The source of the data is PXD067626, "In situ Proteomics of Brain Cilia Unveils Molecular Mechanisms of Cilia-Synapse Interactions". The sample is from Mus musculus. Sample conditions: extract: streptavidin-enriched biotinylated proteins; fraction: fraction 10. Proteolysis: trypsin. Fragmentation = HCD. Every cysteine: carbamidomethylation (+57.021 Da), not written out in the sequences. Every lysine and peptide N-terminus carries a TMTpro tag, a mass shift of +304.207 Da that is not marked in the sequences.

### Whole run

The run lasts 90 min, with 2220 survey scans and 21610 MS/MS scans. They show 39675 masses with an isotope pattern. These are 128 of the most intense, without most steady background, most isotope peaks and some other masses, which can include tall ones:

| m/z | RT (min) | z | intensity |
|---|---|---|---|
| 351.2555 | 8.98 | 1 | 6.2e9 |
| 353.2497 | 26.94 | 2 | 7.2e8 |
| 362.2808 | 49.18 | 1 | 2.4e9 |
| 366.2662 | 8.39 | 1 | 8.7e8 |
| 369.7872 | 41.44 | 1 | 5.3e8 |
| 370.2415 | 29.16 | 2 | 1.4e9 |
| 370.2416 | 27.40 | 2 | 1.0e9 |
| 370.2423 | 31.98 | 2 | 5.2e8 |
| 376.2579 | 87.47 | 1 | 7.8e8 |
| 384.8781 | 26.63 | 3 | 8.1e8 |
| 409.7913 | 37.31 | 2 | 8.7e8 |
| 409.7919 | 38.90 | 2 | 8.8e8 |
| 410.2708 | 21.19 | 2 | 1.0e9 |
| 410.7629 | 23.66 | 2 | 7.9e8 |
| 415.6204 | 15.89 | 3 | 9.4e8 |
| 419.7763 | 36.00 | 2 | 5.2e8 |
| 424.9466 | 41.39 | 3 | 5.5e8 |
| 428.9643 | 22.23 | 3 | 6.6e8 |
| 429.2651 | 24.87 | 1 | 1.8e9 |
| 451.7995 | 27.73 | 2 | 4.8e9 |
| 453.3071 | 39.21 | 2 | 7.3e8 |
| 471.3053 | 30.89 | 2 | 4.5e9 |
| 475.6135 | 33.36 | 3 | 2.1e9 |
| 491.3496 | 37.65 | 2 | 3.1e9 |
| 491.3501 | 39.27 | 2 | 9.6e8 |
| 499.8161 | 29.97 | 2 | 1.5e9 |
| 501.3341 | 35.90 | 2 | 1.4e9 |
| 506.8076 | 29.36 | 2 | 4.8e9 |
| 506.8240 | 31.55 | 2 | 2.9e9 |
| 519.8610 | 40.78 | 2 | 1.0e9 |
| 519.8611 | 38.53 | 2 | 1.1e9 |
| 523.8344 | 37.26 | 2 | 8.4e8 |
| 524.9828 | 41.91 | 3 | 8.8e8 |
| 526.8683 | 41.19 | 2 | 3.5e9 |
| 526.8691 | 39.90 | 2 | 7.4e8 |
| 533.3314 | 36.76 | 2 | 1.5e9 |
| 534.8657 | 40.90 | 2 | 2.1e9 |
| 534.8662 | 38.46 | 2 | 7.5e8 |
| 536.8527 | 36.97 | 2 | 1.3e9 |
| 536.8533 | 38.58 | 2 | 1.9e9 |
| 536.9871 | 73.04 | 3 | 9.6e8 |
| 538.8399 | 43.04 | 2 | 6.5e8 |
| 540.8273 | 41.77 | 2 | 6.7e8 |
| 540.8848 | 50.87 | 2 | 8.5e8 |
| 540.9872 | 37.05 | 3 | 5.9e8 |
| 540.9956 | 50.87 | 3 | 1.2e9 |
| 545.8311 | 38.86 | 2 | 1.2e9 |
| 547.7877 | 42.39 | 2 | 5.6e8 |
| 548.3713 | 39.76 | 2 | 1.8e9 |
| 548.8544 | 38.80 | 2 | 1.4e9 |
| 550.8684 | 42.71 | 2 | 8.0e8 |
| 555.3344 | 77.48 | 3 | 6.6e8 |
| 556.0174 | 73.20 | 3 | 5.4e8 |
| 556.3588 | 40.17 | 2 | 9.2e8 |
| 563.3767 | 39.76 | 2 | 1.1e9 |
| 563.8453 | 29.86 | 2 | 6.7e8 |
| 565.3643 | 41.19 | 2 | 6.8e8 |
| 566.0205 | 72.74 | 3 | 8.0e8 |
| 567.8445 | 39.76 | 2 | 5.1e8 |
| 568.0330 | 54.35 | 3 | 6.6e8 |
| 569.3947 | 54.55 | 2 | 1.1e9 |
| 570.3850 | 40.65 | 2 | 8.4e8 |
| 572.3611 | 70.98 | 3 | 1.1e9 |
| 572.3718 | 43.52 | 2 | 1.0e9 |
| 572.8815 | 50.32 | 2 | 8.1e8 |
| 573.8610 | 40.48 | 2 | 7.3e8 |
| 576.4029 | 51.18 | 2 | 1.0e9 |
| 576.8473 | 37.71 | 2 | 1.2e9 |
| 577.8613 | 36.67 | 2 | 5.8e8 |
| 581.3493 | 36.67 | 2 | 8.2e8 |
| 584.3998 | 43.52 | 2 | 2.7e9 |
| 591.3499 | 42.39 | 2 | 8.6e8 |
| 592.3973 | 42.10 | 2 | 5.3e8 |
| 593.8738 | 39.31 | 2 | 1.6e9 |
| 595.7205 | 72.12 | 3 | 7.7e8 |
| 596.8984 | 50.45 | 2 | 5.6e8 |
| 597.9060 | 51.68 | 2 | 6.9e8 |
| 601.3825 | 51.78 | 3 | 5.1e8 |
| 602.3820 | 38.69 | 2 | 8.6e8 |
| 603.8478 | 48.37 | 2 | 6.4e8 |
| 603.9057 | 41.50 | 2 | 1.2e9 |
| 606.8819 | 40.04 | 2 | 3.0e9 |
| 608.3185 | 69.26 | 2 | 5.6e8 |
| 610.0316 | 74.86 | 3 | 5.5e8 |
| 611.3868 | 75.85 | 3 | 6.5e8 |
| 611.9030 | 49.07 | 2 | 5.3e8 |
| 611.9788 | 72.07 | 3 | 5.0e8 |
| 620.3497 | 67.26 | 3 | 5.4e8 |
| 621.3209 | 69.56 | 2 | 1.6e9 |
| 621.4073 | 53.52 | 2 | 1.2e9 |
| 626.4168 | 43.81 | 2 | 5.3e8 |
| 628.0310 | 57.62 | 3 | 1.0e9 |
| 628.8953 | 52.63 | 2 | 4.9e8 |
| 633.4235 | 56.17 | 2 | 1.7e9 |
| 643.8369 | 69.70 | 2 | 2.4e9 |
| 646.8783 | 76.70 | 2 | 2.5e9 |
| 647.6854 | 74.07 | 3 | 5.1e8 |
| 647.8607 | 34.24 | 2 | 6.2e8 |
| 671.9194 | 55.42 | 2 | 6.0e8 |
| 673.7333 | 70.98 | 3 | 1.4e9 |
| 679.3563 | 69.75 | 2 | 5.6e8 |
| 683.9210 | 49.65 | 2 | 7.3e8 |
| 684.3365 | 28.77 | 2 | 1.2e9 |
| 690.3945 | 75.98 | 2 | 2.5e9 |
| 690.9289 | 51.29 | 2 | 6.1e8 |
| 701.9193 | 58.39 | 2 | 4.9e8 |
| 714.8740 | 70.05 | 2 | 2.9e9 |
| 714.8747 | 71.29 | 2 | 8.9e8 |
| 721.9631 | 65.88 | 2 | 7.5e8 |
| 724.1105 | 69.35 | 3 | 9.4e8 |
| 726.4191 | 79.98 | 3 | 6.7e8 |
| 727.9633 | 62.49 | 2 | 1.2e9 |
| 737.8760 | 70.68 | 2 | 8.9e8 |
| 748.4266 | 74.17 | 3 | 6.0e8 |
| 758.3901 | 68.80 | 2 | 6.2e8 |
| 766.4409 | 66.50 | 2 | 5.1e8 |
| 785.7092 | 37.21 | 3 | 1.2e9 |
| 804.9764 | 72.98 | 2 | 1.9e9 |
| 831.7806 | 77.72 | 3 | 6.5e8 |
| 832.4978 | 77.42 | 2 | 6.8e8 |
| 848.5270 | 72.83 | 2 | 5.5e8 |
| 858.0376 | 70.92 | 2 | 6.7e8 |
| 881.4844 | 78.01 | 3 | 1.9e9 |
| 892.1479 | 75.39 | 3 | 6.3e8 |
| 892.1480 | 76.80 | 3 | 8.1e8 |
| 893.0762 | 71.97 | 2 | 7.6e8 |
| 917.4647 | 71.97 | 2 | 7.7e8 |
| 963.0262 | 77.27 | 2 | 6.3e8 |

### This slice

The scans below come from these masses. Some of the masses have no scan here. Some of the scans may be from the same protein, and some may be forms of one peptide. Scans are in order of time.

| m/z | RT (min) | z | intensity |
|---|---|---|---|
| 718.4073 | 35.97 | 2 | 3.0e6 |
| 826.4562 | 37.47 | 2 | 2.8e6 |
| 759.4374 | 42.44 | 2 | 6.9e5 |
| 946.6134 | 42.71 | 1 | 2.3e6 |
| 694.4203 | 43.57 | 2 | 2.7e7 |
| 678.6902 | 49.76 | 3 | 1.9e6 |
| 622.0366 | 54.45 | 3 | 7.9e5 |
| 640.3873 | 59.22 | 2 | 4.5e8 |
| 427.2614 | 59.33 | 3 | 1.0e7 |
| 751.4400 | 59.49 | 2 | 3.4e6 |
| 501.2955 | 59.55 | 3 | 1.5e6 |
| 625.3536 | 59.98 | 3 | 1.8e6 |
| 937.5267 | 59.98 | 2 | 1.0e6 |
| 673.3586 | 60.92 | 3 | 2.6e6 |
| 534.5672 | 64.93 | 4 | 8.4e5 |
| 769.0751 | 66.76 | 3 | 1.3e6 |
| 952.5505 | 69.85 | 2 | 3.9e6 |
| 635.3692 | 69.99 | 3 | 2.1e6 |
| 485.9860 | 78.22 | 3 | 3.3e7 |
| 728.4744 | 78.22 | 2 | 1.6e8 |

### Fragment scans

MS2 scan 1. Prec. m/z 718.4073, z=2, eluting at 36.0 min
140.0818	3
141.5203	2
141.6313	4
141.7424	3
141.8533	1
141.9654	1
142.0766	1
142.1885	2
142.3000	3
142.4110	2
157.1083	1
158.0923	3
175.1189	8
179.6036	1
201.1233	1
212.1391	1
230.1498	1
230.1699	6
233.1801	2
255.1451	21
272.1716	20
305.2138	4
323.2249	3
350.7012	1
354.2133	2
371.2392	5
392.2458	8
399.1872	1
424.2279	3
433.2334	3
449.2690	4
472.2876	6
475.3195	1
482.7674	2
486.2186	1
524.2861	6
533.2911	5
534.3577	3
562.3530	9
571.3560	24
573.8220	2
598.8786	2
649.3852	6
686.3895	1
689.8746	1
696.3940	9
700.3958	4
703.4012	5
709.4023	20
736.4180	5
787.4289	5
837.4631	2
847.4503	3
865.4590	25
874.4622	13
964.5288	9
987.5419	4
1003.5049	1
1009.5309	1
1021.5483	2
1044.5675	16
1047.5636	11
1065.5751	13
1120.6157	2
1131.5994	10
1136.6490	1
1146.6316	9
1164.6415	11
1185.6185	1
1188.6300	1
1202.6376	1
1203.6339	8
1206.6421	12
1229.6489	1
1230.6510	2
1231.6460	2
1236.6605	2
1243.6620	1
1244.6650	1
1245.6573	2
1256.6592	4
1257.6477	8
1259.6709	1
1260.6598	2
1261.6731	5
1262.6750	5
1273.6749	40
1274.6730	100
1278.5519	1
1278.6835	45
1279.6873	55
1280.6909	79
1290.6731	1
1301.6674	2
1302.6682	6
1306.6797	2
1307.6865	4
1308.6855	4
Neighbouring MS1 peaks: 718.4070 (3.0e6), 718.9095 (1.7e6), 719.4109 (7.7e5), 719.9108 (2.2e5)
Explained peaks: 157.1083 (y1-H2O), 158.0923 (y1-NH3), 175.1189 (y1), 255.1451 (y2-NH3), 272.1716 (y2), 305.2138 (tag ion), 350.7012 (y6++), 354.2133 (y3-NH3), 371.2392 (y3), 392.2458 (b1), 449.2690 (b2), 472.2876 (y4), 534.3577 (a3), 562.3530 (b3), 571.3560 (y5), 649.3852 (b4), 700.3958 (y6), 709.4023 (parent-H2O++), 736.4180 (b5), 787.4289 (y7), 837.4631 (a6), 847.4503 (b6-H2O), 865.4590 (b6), 874.4622 (y8), 964.5288 (b7), 987.5419 (y9), 1044.5675 (y10), 1047.5636 (b8-H2O), 1065.5751 (b8), 1136.6490 (a9), 1146.6316 (b9-H2O), 1164.6415 (b9)
Best match: SGISSEVTVPR (high)

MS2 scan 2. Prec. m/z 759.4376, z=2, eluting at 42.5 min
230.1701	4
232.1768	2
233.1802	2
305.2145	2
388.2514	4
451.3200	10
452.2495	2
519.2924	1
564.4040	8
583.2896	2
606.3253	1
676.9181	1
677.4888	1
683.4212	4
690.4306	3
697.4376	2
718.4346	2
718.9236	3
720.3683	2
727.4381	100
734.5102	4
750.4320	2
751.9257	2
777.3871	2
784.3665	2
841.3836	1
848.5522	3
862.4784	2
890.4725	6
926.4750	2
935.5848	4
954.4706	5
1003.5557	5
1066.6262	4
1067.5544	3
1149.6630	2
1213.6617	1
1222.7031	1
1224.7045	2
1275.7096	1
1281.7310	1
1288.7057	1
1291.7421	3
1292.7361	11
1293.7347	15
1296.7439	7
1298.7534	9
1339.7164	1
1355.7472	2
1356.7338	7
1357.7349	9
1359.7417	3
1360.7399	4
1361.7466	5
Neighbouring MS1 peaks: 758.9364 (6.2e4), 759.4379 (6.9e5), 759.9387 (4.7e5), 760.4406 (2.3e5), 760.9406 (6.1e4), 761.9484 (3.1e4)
Explained peaks: 305.2145 (tag ion), 451.3200 (y1), 452.2495 (b1), 519.2924 (b2-CH4SO), 564.4040 (y2), 583.2896 (b2), 606.3253 (b3-CH4SO), 677.4888 (y3), 720.3683 (b4-CH4SO), 727.4381 (parent-CH4SO++), 734.5102 (y4), 750.4320 (parent-H2O++), 777.3871 (b5-CH4SO), 784.3665 (b4), 841.3836 (b5), 848.5522 (y5), 890.4725 (b6-CH4SO), 926.4750 (a6), 935.5848 (y6), 954.4706 (b6), 1003.5557 (b7-CH4SO), 1066.6262 (y7), 1067.5544 (b7)
Best match: M(ox)MSNGILK (high)

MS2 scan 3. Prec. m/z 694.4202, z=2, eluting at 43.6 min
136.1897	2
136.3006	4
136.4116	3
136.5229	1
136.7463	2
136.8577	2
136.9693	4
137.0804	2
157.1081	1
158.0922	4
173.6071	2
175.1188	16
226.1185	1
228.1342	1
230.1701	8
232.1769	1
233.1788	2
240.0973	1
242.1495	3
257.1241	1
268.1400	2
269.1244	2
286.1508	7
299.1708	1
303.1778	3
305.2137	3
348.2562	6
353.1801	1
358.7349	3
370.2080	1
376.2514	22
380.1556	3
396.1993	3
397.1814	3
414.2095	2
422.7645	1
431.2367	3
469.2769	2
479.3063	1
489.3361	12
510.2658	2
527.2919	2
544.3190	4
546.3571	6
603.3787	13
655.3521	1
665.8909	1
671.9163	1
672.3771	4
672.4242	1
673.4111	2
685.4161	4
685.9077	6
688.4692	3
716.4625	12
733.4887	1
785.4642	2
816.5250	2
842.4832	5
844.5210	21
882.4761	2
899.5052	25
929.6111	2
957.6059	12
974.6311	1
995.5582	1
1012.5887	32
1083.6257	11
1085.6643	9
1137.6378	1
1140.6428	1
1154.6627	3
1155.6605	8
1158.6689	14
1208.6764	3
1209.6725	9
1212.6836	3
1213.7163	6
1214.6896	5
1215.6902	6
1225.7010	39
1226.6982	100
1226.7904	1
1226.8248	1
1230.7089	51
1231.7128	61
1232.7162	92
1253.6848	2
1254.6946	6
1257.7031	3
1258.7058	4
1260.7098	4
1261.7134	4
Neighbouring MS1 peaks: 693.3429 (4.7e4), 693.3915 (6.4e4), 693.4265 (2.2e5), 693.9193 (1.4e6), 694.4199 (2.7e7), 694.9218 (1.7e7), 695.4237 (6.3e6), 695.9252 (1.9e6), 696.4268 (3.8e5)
Explained peaks: 157.1081 (y1-H2O), 158.0922 (y1-NH3), 175.1188 (y1), 228.1342 (internal LGG), 286.1508 (y2-NH3), 299.1708 (internal GLQ), 303.1778 (y2), 305.2137 (tag ion), 348.2562 (a1), 370.2080 (internal QLQ), 376.2514 (b1), 414.2095 (y3-NH3), 431.2367 (y3), 489.3361 (b2), 527.2919 (y4-NH3), 544.3190 (y4), 546.3571 (b3), 603.3787 (b4), 655.3521 (y5-NH3), 672.3771 (y5), 685.4161 (parent-H2O++), 685.9077 (parent-NH3++), 688.4692 (a5), 716.4625 (b5), 785.4642 (y6), 816.5250 (a6), 842.4832 (y7), 844.5210 (b6), 882.4761 (y8-NH3), 899.5052 (y8), 929.6111 (a7), 957.6059 (b7), 995.5582 (y9-NH3), 1012.5887 (y9), 1085.6643 (b8), 1213.7163 (b9)
Best match: ALGGLQLQQR (high)

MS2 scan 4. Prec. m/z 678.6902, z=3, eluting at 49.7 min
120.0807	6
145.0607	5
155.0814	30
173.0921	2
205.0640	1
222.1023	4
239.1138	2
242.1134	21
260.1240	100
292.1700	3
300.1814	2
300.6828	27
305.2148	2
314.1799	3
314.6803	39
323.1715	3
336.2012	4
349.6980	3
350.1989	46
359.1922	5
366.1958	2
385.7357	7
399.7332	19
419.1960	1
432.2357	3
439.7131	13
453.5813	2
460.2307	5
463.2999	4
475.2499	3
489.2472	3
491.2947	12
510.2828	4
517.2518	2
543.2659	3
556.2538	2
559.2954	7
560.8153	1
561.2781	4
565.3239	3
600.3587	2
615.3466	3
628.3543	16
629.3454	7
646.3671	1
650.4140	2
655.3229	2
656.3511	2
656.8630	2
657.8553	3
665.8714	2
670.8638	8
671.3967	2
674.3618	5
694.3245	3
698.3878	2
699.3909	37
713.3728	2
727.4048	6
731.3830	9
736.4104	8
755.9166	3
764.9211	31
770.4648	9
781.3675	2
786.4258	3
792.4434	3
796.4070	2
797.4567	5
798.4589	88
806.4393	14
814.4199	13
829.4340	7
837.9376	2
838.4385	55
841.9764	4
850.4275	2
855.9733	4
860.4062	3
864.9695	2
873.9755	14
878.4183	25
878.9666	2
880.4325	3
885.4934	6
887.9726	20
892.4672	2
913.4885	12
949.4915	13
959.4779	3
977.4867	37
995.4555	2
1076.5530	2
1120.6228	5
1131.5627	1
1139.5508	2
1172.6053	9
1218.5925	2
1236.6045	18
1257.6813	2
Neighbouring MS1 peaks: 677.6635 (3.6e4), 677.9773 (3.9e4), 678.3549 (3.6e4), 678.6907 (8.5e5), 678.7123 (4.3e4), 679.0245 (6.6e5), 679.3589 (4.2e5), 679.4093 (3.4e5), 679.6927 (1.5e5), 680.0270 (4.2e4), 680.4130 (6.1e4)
Explained peaks: 145.0607 (y2-H2O), 155.0814 (internal PG), 205.0640 (internal GM(ox)), 239.1138 (internal HT), 242.1134 (y3-H2O), 260.1240 (y3), 305.2148 (tag ion), 314.6803 (b2++), 323.1715 (internal PPQ), 350.1989 (b3++), 359.1922 (y4), 399.7332 (b4++), 419.1960 (internal TLGM(ox)), 460.2307 (internal PPQH), 463.2999 (a1), 491.2947 (b1), 560.8153 (b7++), 561.2781 (y11-H2O++), 600.3587 (a2), 628.3543 (b2), 629.3454 (b8++), 670.8638 (b9-H2O++), 671.3967 (a3), 674.3618 (internal PPQHTL), 699.3909 (b3), 727.4048 (b10-H2O++), 736.4104 (b10++), 755.9166 (b11-H2O++), 764.9211 (b11++), 770.4648 (a4), 798.4589 (b4), 829.4340 (b12-H2O++), 838.4385 (b12++), 878.9666 (b13-H2O++), 887.9726 (b13++), 1120.6228 (b7), 1139.5508 (y11), 1172.6053 (y12-CH4SO), 1218.5925 (y12-H2O), 1236.6045 (y12), 1257.6813 (b8)
Best match: WHAVPPQHTLGM(ox)VPGS (high)

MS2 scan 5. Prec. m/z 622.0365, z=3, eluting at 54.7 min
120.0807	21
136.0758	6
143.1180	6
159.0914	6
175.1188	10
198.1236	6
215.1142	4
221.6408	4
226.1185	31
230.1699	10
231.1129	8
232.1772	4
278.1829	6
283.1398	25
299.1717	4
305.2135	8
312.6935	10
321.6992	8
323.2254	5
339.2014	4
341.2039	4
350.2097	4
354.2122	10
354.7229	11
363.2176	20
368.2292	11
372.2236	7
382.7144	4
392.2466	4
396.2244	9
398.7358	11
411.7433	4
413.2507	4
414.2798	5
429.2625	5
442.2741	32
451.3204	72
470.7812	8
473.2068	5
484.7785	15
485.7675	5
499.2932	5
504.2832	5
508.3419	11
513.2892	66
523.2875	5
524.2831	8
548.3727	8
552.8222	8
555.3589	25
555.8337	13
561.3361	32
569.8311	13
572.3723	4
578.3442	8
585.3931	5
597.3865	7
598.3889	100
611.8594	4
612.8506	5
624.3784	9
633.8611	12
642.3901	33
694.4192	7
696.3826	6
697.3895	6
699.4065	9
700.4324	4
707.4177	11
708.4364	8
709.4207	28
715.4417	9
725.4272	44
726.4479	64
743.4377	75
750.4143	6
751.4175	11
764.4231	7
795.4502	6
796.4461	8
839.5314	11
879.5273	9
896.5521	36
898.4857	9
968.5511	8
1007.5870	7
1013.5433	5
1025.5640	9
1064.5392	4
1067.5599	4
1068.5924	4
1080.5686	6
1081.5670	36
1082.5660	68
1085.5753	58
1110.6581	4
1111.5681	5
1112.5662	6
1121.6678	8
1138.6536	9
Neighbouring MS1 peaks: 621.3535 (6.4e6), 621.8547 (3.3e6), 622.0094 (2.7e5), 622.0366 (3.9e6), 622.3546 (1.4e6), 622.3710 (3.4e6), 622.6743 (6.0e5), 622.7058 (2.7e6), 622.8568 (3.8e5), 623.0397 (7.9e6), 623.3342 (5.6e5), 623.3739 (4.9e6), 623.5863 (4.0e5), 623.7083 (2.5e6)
Explained peaks: 120.0807 (imm F), 198.1236 (internal PQ-CO), 221.6408 (b1++), 226.1185 (internal PQ), 278.1829 (b2++), 283.1398 (internal PQG), 299.1717 (internal QGL), 305.2135 (tag ion), 312.6935 (b3-H2O++), 321.6992 (b3++), 363.2176 (b4-H2O++), 372.2236 (b4++), 396.2244 (internal PQGL), 411.7433 (b5-H2O++), 414.2798 (a1), 442.2741 (b1), 451.3204 (y1), 484.7785 (b6++), 504.2832 (b7-H2O++), 513.2892 (b7++), 524.2831 (internal PQGLQ), 552.8222 (y7-NH3++), 555.3589 (b2), 561.3361 (y7++), 569.8311 (b8++), 598.3889 (y2), 611.8594 (y8++), 624.3784 (b3-H2O), 633.8611 (b9++), 642.3901 (b3), 708.4364 (y3-H2O), 709.4207 (y3-NH3), 715.4417 (a4), 725.4272 (b4-H2O), 726.4479 (y3), 743.4377 (b4), 839.5314 (y4), 879.5273 (y5-NH3), 896.5521 (y5), 968.5511 (b6), 1007.5870 (y6-NH3), 1025.5640 (b7), 1110.6581 (a8), 1121.6678 (y7), 1138.6536 (b8)
Best match: HLSTPQGLQFK (high)

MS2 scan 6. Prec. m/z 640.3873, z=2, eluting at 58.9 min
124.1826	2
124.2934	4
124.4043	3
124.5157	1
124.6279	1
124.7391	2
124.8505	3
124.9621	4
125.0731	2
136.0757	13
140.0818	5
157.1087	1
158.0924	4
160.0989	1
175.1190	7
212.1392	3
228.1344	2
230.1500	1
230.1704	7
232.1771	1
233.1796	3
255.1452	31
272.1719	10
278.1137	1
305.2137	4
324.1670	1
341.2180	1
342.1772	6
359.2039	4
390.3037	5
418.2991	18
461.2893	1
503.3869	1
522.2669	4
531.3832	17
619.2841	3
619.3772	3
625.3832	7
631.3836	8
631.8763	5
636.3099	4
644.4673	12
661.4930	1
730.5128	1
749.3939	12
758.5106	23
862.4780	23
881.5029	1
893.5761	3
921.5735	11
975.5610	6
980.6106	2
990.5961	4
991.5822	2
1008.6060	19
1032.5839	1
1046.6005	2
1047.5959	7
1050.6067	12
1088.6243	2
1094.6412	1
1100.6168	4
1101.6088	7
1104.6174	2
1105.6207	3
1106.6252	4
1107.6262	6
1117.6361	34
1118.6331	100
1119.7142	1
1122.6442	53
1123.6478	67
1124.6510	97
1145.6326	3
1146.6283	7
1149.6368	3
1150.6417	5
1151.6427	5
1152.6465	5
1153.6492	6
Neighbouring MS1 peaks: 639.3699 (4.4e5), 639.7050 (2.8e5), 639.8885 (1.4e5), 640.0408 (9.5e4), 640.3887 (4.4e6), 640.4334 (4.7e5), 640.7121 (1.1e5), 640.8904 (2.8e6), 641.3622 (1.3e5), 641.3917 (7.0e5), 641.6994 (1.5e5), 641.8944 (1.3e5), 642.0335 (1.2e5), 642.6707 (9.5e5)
Explained peaks: 136.0757 (imm Y), 157.1087 (y1-H2O), 158.0924 (y1-NH3), 175.1190 (y1), 255.1452 (y2-NH3), 272.1719 (y2), 305.2137 (tag ion), 341.2180 (internal ILN), 342.1772 (y3-NH3), 359.2039 (y3), 390.3037 (a1), 418.2991 (b1), 503.3869 (a2), 522.2669 (y4), 531.3832 (b2), 619.2841 (y5-NH3), 631.3836 (parent-H2O++), 631.8763 (parent-NH3++), 636.3099 (y5), 644.4673 (b3), 730.5128 (a4), 749.3939 (y6), 758.5106 (b4), 862.4780 (y7), 893.5761 (a5), 921.5735 (b5), 980.6106 (a6), 990.5961 (b6-H2O), 991.5822 (b6-NH3), 1008.6060 (b6), 1088.6243 (b7-NH3)
Best match: LILNYSPR (high)

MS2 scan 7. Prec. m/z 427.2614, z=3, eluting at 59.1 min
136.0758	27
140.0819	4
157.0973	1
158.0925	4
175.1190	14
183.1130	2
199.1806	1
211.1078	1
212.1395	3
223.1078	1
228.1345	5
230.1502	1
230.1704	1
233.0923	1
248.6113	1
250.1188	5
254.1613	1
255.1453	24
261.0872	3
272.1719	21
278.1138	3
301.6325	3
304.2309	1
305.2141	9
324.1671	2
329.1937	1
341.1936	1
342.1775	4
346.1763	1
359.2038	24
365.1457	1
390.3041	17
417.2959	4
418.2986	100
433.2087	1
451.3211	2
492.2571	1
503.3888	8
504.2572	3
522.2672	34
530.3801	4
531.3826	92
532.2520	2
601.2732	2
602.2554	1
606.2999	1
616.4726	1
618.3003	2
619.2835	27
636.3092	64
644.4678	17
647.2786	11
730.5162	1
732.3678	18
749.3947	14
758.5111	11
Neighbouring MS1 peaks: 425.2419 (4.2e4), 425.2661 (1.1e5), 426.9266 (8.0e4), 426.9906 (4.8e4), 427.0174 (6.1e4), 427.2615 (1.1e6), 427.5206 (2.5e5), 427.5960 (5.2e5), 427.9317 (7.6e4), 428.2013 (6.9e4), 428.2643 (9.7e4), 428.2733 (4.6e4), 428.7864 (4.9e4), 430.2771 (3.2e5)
Same neutral mass as scan 6, at another charge and at about the same time. The peaks in common include that scan's b3, b4, y1, y2, y3, y4, y5 and y6.
Explained peaks: 136.0758 (imm Y), 158.0925 (y1-NH3), 175.1190 (y1), 228.1345 (internal LN), 250.1188 (internal NY-CO), 254.1613 (y2-H2O), 255.1453 (y2-NH3), 272.1719 (y2), 278.1138 (internal NY), 305.2141 (tag ion), 341.1936 (y3-H2O), 342.1775 (y3-NH3), 359.2038 (y3), 365.1457 (internal NYS), 390.3041 (a1), 418.2986 (b1), 503.3888 (a2), 504.2572 (y4-H2O), 522.2672 (y4), 531.3826 (b2), 616.4726 (a3), 618.3003 (y5-H2O), 619.2835 (y5-NH3), 636.3092 (y5), 644.4678 (b3), 730.5162 (a4), 732.3678 (y6-NH3), 749.3947 (y6), 758.5111 (b4)
Best match: LILNYSPR (high)

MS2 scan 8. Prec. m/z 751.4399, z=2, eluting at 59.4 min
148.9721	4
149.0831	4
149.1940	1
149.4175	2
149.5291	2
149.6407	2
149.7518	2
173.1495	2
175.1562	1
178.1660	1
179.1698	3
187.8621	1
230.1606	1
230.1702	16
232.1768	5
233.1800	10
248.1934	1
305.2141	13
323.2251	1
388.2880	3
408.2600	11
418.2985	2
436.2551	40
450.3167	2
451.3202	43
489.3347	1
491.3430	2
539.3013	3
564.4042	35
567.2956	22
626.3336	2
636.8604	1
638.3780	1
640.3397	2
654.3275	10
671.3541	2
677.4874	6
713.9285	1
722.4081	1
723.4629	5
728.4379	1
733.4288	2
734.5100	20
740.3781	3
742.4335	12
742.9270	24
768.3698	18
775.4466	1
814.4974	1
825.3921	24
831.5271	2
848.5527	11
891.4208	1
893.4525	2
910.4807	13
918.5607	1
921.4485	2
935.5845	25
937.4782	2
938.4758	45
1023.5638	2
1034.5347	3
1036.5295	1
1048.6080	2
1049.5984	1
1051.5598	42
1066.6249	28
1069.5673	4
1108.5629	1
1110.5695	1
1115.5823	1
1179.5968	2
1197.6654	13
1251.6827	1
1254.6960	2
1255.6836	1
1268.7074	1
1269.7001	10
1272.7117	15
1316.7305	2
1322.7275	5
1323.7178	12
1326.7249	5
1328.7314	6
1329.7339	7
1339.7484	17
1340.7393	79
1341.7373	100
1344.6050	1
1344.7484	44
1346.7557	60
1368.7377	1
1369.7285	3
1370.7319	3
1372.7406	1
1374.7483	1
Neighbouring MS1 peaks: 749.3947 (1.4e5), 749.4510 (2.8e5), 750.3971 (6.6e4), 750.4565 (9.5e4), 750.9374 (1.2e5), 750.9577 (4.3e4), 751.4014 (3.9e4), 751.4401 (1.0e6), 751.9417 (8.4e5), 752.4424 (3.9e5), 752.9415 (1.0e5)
Against scan 2, the neutral mass is about 16.00 Da lighter. Recurring here: scan 2's y1, y2, y3, y4, y5, y6 and y7. Shifted by that mass: that scan's b1 to 436.2551, b2 to 567.2956, b4 to 768.3698, b5 to 825.3921, b6 to 938.4758.
Explained peaks: 305.2141 (tag ion), 408.2600 (a1), 436.2551 (b1), 451.3202 (y1), 539.3013 (a2), 564.4042 (y2), 567.2956 (b2), 626.3336 (a3), 654.3275 (b3), 677.4874 (y3), 734.5100 (y4), 740.3781 (a4), 742.4335 (parent-H2O++), 742.9270 (parent-NH3++), 768.3698 (b4), 825.3921 (b5), 831.5271 (y5-NH3), 848.5527 (y5), 910.4807 (a6), 918.5607 (y6-NH3), 921.4485 (b6-NH3), 935.5845 (y6), 938.4758 (b6), 1023.5638 (a7), 1034.5347 (b7-NH3), 1048.6080 (y7-H2O), 1049.5984 (y7-NH3), 1051.5598 (b7), 1066.6249 (y7)
Best match: MMSNGILK (high)

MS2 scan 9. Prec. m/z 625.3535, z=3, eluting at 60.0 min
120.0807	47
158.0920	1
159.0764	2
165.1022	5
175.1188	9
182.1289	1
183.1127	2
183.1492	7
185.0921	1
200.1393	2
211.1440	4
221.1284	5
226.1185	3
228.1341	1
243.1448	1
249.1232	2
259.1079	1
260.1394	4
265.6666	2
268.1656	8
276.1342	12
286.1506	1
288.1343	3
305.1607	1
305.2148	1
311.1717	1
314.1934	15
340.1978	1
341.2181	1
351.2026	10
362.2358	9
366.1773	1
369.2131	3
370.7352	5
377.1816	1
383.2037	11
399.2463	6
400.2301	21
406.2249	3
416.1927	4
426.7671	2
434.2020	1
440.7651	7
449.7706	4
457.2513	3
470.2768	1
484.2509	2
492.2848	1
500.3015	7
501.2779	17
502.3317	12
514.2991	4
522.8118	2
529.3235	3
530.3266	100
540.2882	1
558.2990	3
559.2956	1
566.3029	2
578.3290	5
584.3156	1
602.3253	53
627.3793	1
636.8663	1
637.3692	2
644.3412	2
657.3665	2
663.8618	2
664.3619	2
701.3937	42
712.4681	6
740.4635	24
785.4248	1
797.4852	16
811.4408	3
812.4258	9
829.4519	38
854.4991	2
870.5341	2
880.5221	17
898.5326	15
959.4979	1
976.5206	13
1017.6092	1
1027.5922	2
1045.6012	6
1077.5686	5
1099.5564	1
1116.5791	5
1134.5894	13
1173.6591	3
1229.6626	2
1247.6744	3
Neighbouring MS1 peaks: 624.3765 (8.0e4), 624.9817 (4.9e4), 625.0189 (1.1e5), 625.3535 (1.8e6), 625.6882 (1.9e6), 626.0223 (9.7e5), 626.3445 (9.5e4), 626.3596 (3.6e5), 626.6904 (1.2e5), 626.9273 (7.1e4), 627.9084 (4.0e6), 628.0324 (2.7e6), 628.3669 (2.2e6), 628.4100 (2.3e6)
Explained peaks: 120.0807 (imm F), 158.0920 (y1-NH3), 159.0764 (internal GT), 175.1188 (y1), 183.1492 (internal PL-CO), 200.1393 (internal QV-CO), 211.1440 (internal PL), 221.1284 (internal TF-CO), 226.1185 (internal PQ), 228.1341 (internal QV), 249.1232 (internal TF), 268.1656 (internal PLG), 276.1342 (internal FQ), 286.1506 (y2-NH3), 305.2148 (tag ion), 351.2026 (y6++), 362.2358 (b1), 369.2131 (internal PLGT), 377.1816 (internal TFQ), 383.2037 (y3-NH3), 400.2301 (y3), 406.2249 (y7-H2O++), 434.2020 (internal GTFQ), 484.2509 (y4-NH3), 501.2779 (y4), 502.3317 (a3), 530.3266 (b3), 584.3156 (y5-H2O), 602.3253 (y5), 627.3793 (b4), 644.3412 (internal PLGTFQ), 663.8618 (y12-H2O++), 664.3619 (y12-H2O++ iso1), 701.3937 (y6), 712.4681 (a5), 740.4635 (b5), 797.4852 (b6), 811.4408 (y7-H2O), 812.4258 (y7-NH3), 829.4519 (y7), 870.5341 (a7), 880.5221 (b7-H2O), 898.5326 (b7), 959.4979 (y8-NH3), 976.5206 (y8), 1017.6092 (a8), 1027.5922 (b8-H2O), 1045.6012 (b8), 1077.5686 (y9), 1116.5791 (y10-H2O), 1134.5894 (y10), 1173.6591 (b9), 1229.6626 (y11-H2O), 1247.6744 (y11)
Best match: GPAPLGTFQVTTPQR (high)

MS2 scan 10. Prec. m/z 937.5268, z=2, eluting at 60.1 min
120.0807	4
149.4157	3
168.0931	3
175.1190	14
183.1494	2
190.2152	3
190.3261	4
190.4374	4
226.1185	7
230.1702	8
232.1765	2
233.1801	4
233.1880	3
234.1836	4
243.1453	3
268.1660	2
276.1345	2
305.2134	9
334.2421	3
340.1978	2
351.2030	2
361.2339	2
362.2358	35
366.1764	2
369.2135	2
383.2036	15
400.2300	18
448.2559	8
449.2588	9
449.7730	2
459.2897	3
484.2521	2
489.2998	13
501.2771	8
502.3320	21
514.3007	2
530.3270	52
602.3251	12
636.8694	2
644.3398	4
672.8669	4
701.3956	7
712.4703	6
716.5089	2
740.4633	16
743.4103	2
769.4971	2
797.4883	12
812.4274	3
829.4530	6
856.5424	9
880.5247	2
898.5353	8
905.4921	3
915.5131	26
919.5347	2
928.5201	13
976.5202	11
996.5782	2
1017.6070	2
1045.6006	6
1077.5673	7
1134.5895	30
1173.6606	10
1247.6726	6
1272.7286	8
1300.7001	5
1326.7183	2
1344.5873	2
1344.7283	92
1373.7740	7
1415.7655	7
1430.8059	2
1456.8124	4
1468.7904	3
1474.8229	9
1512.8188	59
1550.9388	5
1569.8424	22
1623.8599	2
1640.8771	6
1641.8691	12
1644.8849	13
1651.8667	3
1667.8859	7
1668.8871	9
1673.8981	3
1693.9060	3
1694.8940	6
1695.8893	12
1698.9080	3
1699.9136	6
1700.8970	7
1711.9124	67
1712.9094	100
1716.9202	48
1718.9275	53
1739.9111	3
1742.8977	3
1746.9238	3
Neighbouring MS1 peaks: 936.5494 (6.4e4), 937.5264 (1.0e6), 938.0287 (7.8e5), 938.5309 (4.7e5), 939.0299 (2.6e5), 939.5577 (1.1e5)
The same neutral mass as scan 9, at another charge and at about the same time. Recurring here: scan 9's y4, y5, y6, y7, y8, y9, y10 and y11.
Explained peaks: 120.0807 (imm F), 175.1190 (y1), 226.1185 (internal PQ), 268.1660 (internal PLG), 276.1345 (internal FQ), 305.2134 (tag ion), 334.2421 (a1), 362.2358 (b1), 369.2135 (internal PLGT), 383.2036 (y3-NH3), 400.2300 (y3), 459.2897 (b2), 484.2521 (y4-NH3), 501.2771 (y4), 502.3320 (a3), 530.3270 (b3), 602.3251 (y5), 644.3398 (internal PLGTFQ), 672.8669 (y12++), 701.3956 (y6), 712.4703 (a5), 740.4633 (b5), 797.4883 (b6), 812.4274 (y7-NH3), 829.4530 (y7), 880.5247 (b7-H2O), 898.5353 (b7), 928.5201 (parent-H2O++), 976.5202 (y8), 1017.6070 (a8), 1045.6006 (b8), 1077.5673 (y9), 1134.5895 (y10), 1173.6606 (b9), 1247.6726 (y11), 1272.7286 (b10), 1326.7183 (y12-H2O), 1344.7283 (y12), 1373.7740 (b11), 1415.7655 (y13), 1456.8124 (b12-H2O), 1474.8229 (b12), 1512.8188 (y14)
Best match: GPAPLGTFQVTTPQR (high)

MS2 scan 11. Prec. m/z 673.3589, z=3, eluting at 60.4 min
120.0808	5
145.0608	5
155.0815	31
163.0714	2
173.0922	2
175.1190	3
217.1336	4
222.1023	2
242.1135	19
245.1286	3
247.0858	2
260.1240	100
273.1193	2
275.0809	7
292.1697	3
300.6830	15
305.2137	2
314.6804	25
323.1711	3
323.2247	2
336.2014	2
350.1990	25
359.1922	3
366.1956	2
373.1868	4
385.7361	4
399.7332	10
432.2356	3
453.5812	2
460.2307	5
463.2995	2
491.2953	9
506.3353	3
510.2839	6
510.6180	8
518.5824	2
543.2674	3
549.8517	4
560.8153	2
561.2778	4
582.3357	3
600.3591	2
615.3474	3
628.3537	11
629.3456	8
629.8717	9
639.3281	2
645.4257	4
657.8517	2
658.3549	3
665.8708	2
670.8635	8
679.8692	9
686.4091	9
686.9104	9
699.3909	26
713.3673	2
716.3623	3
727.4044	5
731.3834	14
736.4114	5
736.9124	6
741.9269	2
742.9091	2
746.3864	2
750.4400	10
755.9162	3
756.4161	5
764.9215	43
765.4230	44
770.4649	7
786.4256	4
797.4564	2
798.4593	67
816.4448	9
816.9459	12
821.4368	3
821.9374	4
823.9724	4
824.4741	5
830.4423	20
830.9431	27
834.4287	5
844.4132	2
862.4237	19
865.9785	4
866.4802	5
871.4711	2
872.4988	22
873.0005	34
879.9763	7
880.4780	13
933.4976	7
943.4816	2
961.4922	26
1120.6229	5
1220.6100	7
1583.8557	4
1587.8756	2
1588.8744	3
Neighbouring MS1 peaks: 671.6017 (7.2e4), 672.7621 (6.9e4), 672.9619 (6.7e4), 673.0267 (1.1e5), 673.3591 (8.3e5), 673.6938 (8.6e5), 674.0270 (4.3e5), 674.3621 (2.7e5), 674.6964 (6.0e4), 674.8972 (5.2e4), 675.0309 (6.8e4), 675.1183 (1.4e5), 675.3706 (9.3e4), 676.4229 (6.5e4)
Against scan 4, the neutral mass is about 15.99 Da lighter. Shared peaks include that scan's b4++, b7, b7++, b8++, b10++, b11++, y3 and y4. Shifted by that mass, divided by the ion's charge: scan 4's b12++ to 830.4423, b13++ to 879.9763, y12 to 1220.6100.
Explained peaks: 145.0608 (y2-H2O), 155.0815 (internal PG), 163.0714 (y2), 242.1135 (y3-H2O), 260.1240 (y3), 305.2137 (tag ion), 314.6804 (b2++), 323.1711 (internal PPQ), 350.1990 (b3++), 359.1922 (y4), 399.7332 (b4++), 460.2307 (internal PPQH), 463.2995 (a1), 491.2953 (b1), 560.8153 (b7++), 561.2778 (internal PPQHT), 600.3591 (a2), 628.3537 (b2), 629.3456 (b8++), 670.8635 (b9-H2O++), 679.8692 (b9++), 699.3909 (b3), 727.4044 (b10-H2O++), 736.4114 (b10++), 736.9124 (b10++ iso1), 755.9162 (b11-H2O++), 756.4161 (b11-H2O++ iso1), 764.9215 (b11++), 765.4230 (b11++ iso1), 770.4649 (a4), 798.4593 (b4), 821.4368 (b12-H2O++), 821.9374 (b12-H2O++ iso1), 830.4423 (b12++), 830.9431 (b12++ iso1), 871.4711 (b13-NH3++), 879.9763 (b13++), 880.4780 (b13++ iso1), 1120.6229 (b7), 1220.6100 (y12)
Best match: WHAVPPQHTLGMVPGS (high)

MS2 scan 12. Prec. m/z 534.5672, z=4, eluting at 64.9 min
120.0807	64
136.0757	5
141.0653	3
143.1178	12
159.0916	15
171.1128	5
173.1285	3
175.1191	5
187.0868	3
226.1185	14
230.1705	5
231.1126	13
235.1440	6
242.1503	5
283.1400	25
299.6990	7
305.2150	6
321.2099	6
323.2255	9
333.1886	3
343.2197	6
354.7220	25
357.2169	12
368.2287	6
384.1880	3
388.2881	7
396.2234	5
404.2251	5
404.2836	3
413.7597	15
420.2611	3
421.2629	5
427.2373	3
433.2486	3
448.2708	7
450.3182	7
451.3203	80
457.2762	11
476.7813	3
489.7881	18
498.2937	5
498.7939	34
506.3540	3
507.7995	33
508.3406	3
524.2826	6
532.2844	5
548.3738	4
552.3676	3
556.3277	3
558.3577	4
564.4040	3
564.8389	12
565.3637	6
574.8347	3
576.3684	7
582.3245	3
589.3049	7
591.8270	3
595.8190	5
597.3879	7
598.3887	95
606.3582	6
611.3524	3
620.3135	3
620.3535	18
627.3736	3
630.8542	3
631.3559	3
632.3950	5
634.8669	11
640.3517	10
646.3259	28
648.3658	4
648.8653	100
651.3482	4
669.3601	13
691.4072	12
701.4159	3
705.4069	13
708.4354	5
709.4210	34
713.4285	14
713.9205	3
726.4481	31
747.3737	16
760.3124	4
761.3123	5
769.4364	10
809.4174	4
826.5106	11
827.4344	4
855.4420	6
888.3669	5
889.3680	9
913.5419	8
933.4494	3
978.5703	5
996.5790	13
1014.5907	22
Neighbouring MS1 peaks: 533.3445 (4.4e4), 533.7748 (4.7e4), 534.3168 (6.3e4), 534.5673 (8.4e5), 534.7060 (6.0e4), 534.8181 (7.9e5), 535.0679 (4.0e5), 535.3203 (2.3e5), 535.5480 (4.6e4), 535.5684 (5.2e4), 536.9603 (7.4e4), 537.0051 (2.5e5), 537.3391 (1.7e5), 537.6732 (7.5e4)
Relative to scan 5, this peptide measures about 271.15 Da heavier. Shared peaks include scan 5's y1, y2 and y3. Shifted by that mass, divided by the ion's charge: that scan's b1 to 713.4285 (b4 here), b1++ to 357.2169 (b4++ here), b2 to 826.5106 (b5 here), b2++ to 413.7597 (b5++ here), b3 to 913.5419 (b6 here).
Explained peaks: 120.0807 (imm F), 143.1178 (internal GL-CO), 171.1128 (internal GL), 226.1185 (internal PQ), 242.1503 (internal LQ), 283.1400 (internal PQG), 299.6990 (y2++), 305.2150 (tag ion), 357.2169 (b4++), 384.1880 (internal TPQG), 396.2234 (internal PQGL), 404.2836 (b1), 413.7597 (b5++), 448.2708 (b6-H2O++), 451.3203 (y1), 457.2762 (b6++), 498.7939 (b7-H2O++), 507.7995 (b7++), 524.2826 (internal PQGLQ), 548.3738 (a3), 556.3277 (b8++), 558.3577 (b3-H2O), 576.3684 (b3), 598.3887 (y2), 611.3524 (b9-H2O++), 620.3535 (b9++), 640.3517 (b10-NH3++), 648.8653 (b10++), 705.4069 (b11++), 708.4354 (y3-H2O), 709.4210 (y3-NH3), 713.4285 (b4), 726.4481 (y3), 769.4364 (b12++), 826.5106 (b5), 913.5419 (b6), 996.5790 (b7-H2O), 1014.5907 (b7)
Best match: VATHLSTPQGLQFK (high)

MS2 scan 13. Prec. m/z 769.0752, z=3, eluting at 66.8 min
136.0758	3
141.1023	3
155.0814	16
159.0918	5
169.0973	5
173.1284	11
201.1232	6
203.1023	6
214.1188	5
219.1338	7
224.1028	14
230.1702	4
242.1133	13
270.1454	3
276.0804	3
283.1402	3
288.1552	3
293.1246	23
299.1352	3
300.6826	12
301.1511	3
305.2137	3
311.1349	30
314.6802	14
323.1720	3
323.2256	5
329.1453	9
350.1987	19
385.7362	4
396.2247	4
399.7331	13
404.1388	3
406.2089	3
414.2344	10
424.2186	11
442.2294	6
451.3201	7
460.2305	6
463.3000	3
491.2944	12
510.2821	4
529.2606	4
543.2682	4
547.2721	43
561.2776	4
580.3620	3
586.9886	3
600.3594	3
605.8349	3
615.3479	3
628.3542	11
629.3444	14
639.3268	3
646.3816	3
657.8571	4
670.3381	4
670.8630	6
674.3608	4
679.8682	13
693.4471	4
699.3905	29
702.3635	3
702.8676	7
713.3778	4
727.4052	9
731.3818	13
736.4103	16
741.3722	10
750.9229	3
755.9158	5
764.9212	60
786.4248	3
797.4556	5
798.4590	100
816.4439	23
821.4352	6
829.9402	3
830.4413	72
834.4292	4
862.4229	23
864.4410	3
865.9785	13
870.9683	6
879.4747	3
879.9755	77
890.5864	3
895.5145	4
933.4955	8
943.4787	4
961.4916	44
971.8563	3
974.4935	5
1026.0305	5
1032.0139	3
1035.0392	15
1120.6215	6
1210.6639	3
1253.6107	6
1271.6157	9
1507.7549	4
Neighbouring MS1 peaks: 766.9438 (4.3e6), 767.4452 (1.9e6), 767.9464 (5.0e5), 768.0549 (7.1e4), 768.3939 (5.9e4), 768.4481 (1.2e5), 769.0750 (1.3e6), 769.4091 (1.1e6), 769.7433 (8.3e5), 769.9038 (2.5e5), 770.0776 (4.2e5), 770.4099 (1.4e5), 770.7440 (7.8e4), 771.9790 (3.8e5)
Compared with scan 11, this peptide measures about 287.15 Da heavier. Recurring here: that scan's b4++, b7, b8++, b9++, b10++, b11++, b12++ and b13++. Shifted by that mass: scan 11's y3 to 547.2721 (y6 here), y12 to 1507.7549 (y15 here).
Explained peaks: 155.0814 (internal PG), 159.0918 (imm W), 201.1232 (y2-H2O), 219.1338 (y2), 224.1028 (internal PGS-H2O), 242.1133 (internal PGS), 288.1552 (y3-H2O), 305.2137 (tag ion), 314.6802 (b2++), 323.1720 (internal PPQ), 329.1453 (internal PGSS), 350.1987 (b3++), 399.7331 (b4++), 442.2294 (internal PGSSI), 460.2305 (internal PPQH), 463.3000 (a1), 491.2944 (b1), 529.2606 (y6-H2O), 547.2721 (y6), 561.2776 (internal PPQHT), 600.3594 (a2), 628.3542 (b2), 629.3444 (b8++), 670.8630 (b9-H2O++), 674.3608 (internal PPQHTL), 679.8682 (b9++), 699.3905 (b3), 727.4052 (b10-H2O++), 736.4103 (b10++), 755.9158 (b11-H2O++), 764.9212 (b11++), 798.4590 (b4), 821.4352 (b12-H2O++), 830.4413 (b12++), 870.9683 (b13-H2O++), 879.9755 (b13++), 895.5145 (b5), 1035.0392 (b17-H2O++), 1120.6215 (b7), 1507.7549 (y15)
Best match: WHAVPPQHTLGMVPGSSIS (high)

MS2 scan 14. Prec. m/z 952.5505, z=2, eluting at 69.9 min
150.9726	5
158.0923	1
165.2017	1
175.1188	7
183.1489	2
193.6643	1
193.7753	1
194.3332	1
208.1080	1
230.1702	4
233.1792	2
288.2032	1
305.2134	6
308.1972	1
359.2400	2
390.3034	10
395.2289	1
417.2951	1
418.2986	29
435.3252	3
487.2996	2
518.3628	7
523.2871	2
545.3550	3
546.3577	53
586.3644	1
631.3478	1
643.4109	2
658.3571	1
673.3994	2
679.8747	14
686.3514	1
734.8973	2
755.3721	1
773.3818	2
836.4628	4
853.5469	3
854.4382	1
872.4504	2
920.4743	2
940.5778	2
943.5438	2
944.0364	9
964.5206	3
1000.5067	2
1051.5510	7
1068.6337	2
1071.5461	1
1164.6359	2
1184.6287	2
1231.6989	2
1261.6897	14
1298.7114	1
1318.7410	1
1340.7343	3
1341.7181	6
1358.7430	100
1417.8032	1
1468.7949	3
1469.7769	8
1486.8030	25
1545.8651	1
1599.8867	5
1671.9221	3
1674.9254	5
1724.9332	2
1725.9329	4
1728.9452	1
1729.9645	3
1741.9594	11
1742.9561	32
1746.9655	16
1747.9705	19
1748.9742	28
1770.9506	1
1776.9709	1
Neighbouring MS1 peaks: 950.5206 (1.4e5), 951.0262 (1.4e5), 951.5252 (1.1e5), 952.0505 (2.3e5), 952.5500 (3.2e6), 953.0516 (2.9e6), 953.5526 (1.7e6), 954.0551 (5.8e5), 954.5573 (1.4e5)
Explained peaks: 158.0923 (y1-NH3), 175.1188 (y1), 288.2032 (y2), 305.2134 (tag ion), 308.1972 (internal PPL), 359.2400 (y3), 390.3034 (a1), 395.2289 (internal PPLS), 418.2986 (b1), 487.2996 (y4), 518.3628 (a2), 523.2871 (internal PPLSQ), 546.3577 (b2), 586.3644 (y5), 631.3478 (y11++), 643.4109 (b3), 673.3994 (y6), 679.8747 (y12++), 686.3514 (internal PPLSQY), 734.8973 (y13-H2O++), 836.4628 (y7), 853.5469 (b5), 940.5778 (b6), 943.5438 (parent-H2O++), 944.0364 (parent-NH3++), 964.5206 (y8), 1051.5510 (y9), 1068.6337 (b7), 1164.6359 (y10), 1231.6989 (b8), 1261.6897 (y11), 1318.7410 (b9), 1340.7343 (y12-H2O), 1341.7181 (y12-NH3), 1358.7430 (y12), 1417.8032 (b10), 1468.7949 (y13-H2O), 1469.7769 (y13-NH3), 1486.8030 (y13), 1545.8651 (b11)
Best match: LQPPLSQYSVQALR (high)

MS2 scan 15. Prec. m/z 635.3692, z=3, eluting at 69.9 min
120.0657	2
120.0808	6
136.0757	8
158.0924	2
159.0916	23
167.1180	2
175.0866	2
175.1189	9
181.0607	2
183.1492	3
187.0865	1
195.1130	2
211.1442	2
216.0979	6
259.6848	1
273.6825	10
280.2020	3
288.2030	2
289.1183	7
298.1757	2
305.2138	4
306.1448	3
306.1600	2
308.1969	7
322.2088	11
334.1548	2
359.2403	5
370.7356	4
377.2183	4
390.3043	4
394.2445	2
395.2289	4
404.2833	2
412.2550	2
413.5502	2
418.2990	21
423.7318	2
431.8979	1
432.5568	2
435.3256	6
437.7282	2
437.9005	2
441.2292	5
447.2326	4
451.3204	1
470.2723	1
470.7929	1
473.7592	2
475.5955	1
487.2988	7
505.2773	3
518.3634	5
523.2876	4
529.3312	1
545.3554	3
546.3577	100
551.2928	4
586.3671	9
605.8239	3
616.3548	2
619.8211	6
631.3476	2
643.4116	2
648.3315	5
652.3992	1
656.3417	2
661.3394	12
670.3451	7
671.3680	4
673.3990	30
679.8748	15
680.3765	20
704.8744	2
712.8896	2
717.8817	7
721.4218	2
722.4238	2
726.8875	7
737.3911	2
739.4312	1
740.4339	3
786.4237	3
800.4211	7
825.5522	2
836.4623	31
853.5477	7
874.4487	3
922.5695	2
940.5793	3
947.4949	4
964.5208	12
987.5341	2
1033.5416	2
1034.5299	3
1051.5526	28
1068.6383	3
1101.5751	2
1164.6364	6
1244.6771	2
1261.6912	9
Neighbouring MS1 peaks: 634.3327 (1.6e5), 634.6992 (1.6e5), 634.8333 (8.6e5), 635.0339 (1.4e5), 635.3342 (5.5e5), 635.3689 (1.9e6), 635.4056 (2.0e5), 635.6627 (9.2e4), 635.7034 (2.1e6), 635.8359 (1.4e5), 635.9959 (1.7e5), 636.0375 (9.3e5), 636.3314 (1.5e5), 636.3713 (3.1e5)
The same neutral mass as scan 14, in a different charge state and at about the same time. Shared peaks include that scan's y6, y7, y8, y9, y10, y11, y11++ and y12++.
Explained peaks: 136.0757 (imm Y), 158.0924 (y1-NH3), 167.1180 (internal PP-CO), 175.1189 (y1), 183.1492 (internal PL-CO), 195.1130 (internal PP), 211.1442 (internal PL), 216.0979 (internal SQ), 288.2030 (y2), 298.1757 (internal PLS), 305.2138 (tag ion), 308.1969 (internal PPL), 359.2403 (y3), 390.3043 (a1), 395.2289 (internal PPLS), 412.2550 (internal VQAL), 418.2990 (b1), 470.2723 (y4-NH3), 473.7592 (y8-H2O++), 487.2988 (y4), 518.3634 (a2), 523.2876 (internal PPLSQ), 529.3312 (b2-NH3), 546.3577 (b2), 586.3671 (y5), 631.3476 (y11++), 643.4116 (b3), 671.3680 (y12-NH3++), 673.3990 (y6), 679.8748 (y12++), 680.3765 (y12++ iso1), 825.5522 (a5), 836.4623 (y7), 853.5477 (b5), 922.5695 (b6-H2O), 940.5793 (b6), 947.4949 (y8-NH3), 964.5208 (y8), 1033.5416 (y9-H2O), 1034.5299 (y9-NH3), 1051.5526 (y9), 1068.6383 (b7), 1164.6364 (y10), 1261.6912 (y11)
Best match: LQPPLSQYSVQALR (high)

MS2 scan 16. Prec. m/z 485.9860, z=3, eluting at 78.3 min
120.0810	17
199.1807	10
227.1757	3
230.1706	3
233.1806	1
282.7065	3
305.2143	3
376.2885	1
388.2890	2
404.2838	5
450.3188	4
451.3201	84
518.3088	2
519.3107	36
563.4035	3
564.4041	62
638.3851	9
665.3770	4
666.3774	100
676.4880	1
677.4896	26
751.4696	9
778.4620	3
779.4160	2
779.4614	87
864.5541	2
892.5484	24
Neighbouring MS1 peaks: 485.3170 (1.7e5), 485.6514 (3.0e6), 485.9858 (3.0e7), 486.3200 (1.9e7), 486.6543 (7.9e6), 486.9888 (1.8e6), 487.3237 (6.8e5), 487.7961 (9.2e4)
Explained peaks: 120.0810 (imm F), 199.1807 (internal IL-CO), 227.1757 (internal IL), 282.7065 (y2++), 305.2143 (tag ion), 376.2885 (a1), 404.2838 (b1), 451.3201 (y1), 519.3107 (b2), 564.4041 (y2), 638.3851 (a3), 666.3774 (b3), 677.4896 (y3), 751.4696 (a4), 779.4614 (b4), 864.5541 (a5), 892.5484 (b5)
Best match: VDFILLK (high)

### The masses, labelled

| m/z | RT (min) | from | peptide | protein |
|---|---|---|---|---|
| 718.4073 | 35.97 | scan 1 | SGISSEVTVPR | Tnr |
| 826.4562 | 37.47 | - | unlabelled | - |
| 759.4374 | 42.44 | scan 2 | M(ox)MSNGILK | Ahcy |
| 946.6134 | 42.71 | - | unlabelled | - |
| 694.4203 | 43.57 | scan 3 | ALGGLQLQQR | Tnr |
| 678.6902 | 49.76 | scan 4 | WHAVPPQHTLGM(ox)VPGS | Cspg5 |
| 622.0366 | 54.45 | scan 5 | HLSTPQGLQFK | Tnr |
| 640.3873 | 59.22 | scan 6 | LILNYSPR | Tnr |
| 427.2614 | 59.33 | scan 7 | LILNYSPR | Tnr |
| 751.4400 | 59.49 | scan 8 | MMSNGILK | Ahcy |
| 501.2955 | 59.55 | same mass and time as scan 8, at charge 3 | MMSNGILK | Ahcy |
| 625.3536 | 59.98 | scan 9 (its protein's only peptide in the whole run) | GPAPLGTFQVTTPQR | Lbr (rests on one peptide) |
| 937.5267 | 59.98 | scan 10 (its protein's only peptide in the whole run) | GPAPLGTFQVTTPQR | Lbr (rests on one peptide) |
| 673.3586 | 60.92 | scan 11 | WHAVPPQHTLGMVPGS | Cspg5 |
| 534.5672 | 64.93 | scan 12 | VATHLSTPQGLQFK | Tnr |
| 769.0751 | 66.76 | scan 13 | WHAVPPQHTLGMVPGSSIS | Cspg5 |
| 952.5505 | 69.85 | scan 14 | LQPPLSQYSVQALR | Tnr |
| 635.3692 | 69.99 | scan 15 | LQPPLSQYSVQALR | Tnr |
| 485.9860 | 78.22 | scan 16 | VDFILLK | Tnr (or a close relative) |
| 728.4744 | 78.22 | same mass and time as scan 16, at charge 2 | VDFILLK | Tnr (or a close relative) |

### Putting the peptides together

- Scans 1, 3, 5, 6, 7, 12, 14, 15 and 16: 7 peptides of Tenascin-R (Tnr, Q8BYI9). These scans cover residues 363-372, 411-424, 531-537, 552-565, 724-734 and 804-811 of its 1358 residues. 1 of the peptides could also come from a close relative.
- Scans 4, 11 and 13: 2 peptides of Chondroitin sulfate proteoglycan 5 (Cspg5, Q71M36). These scans cover residues 320-338 of its 566 residues.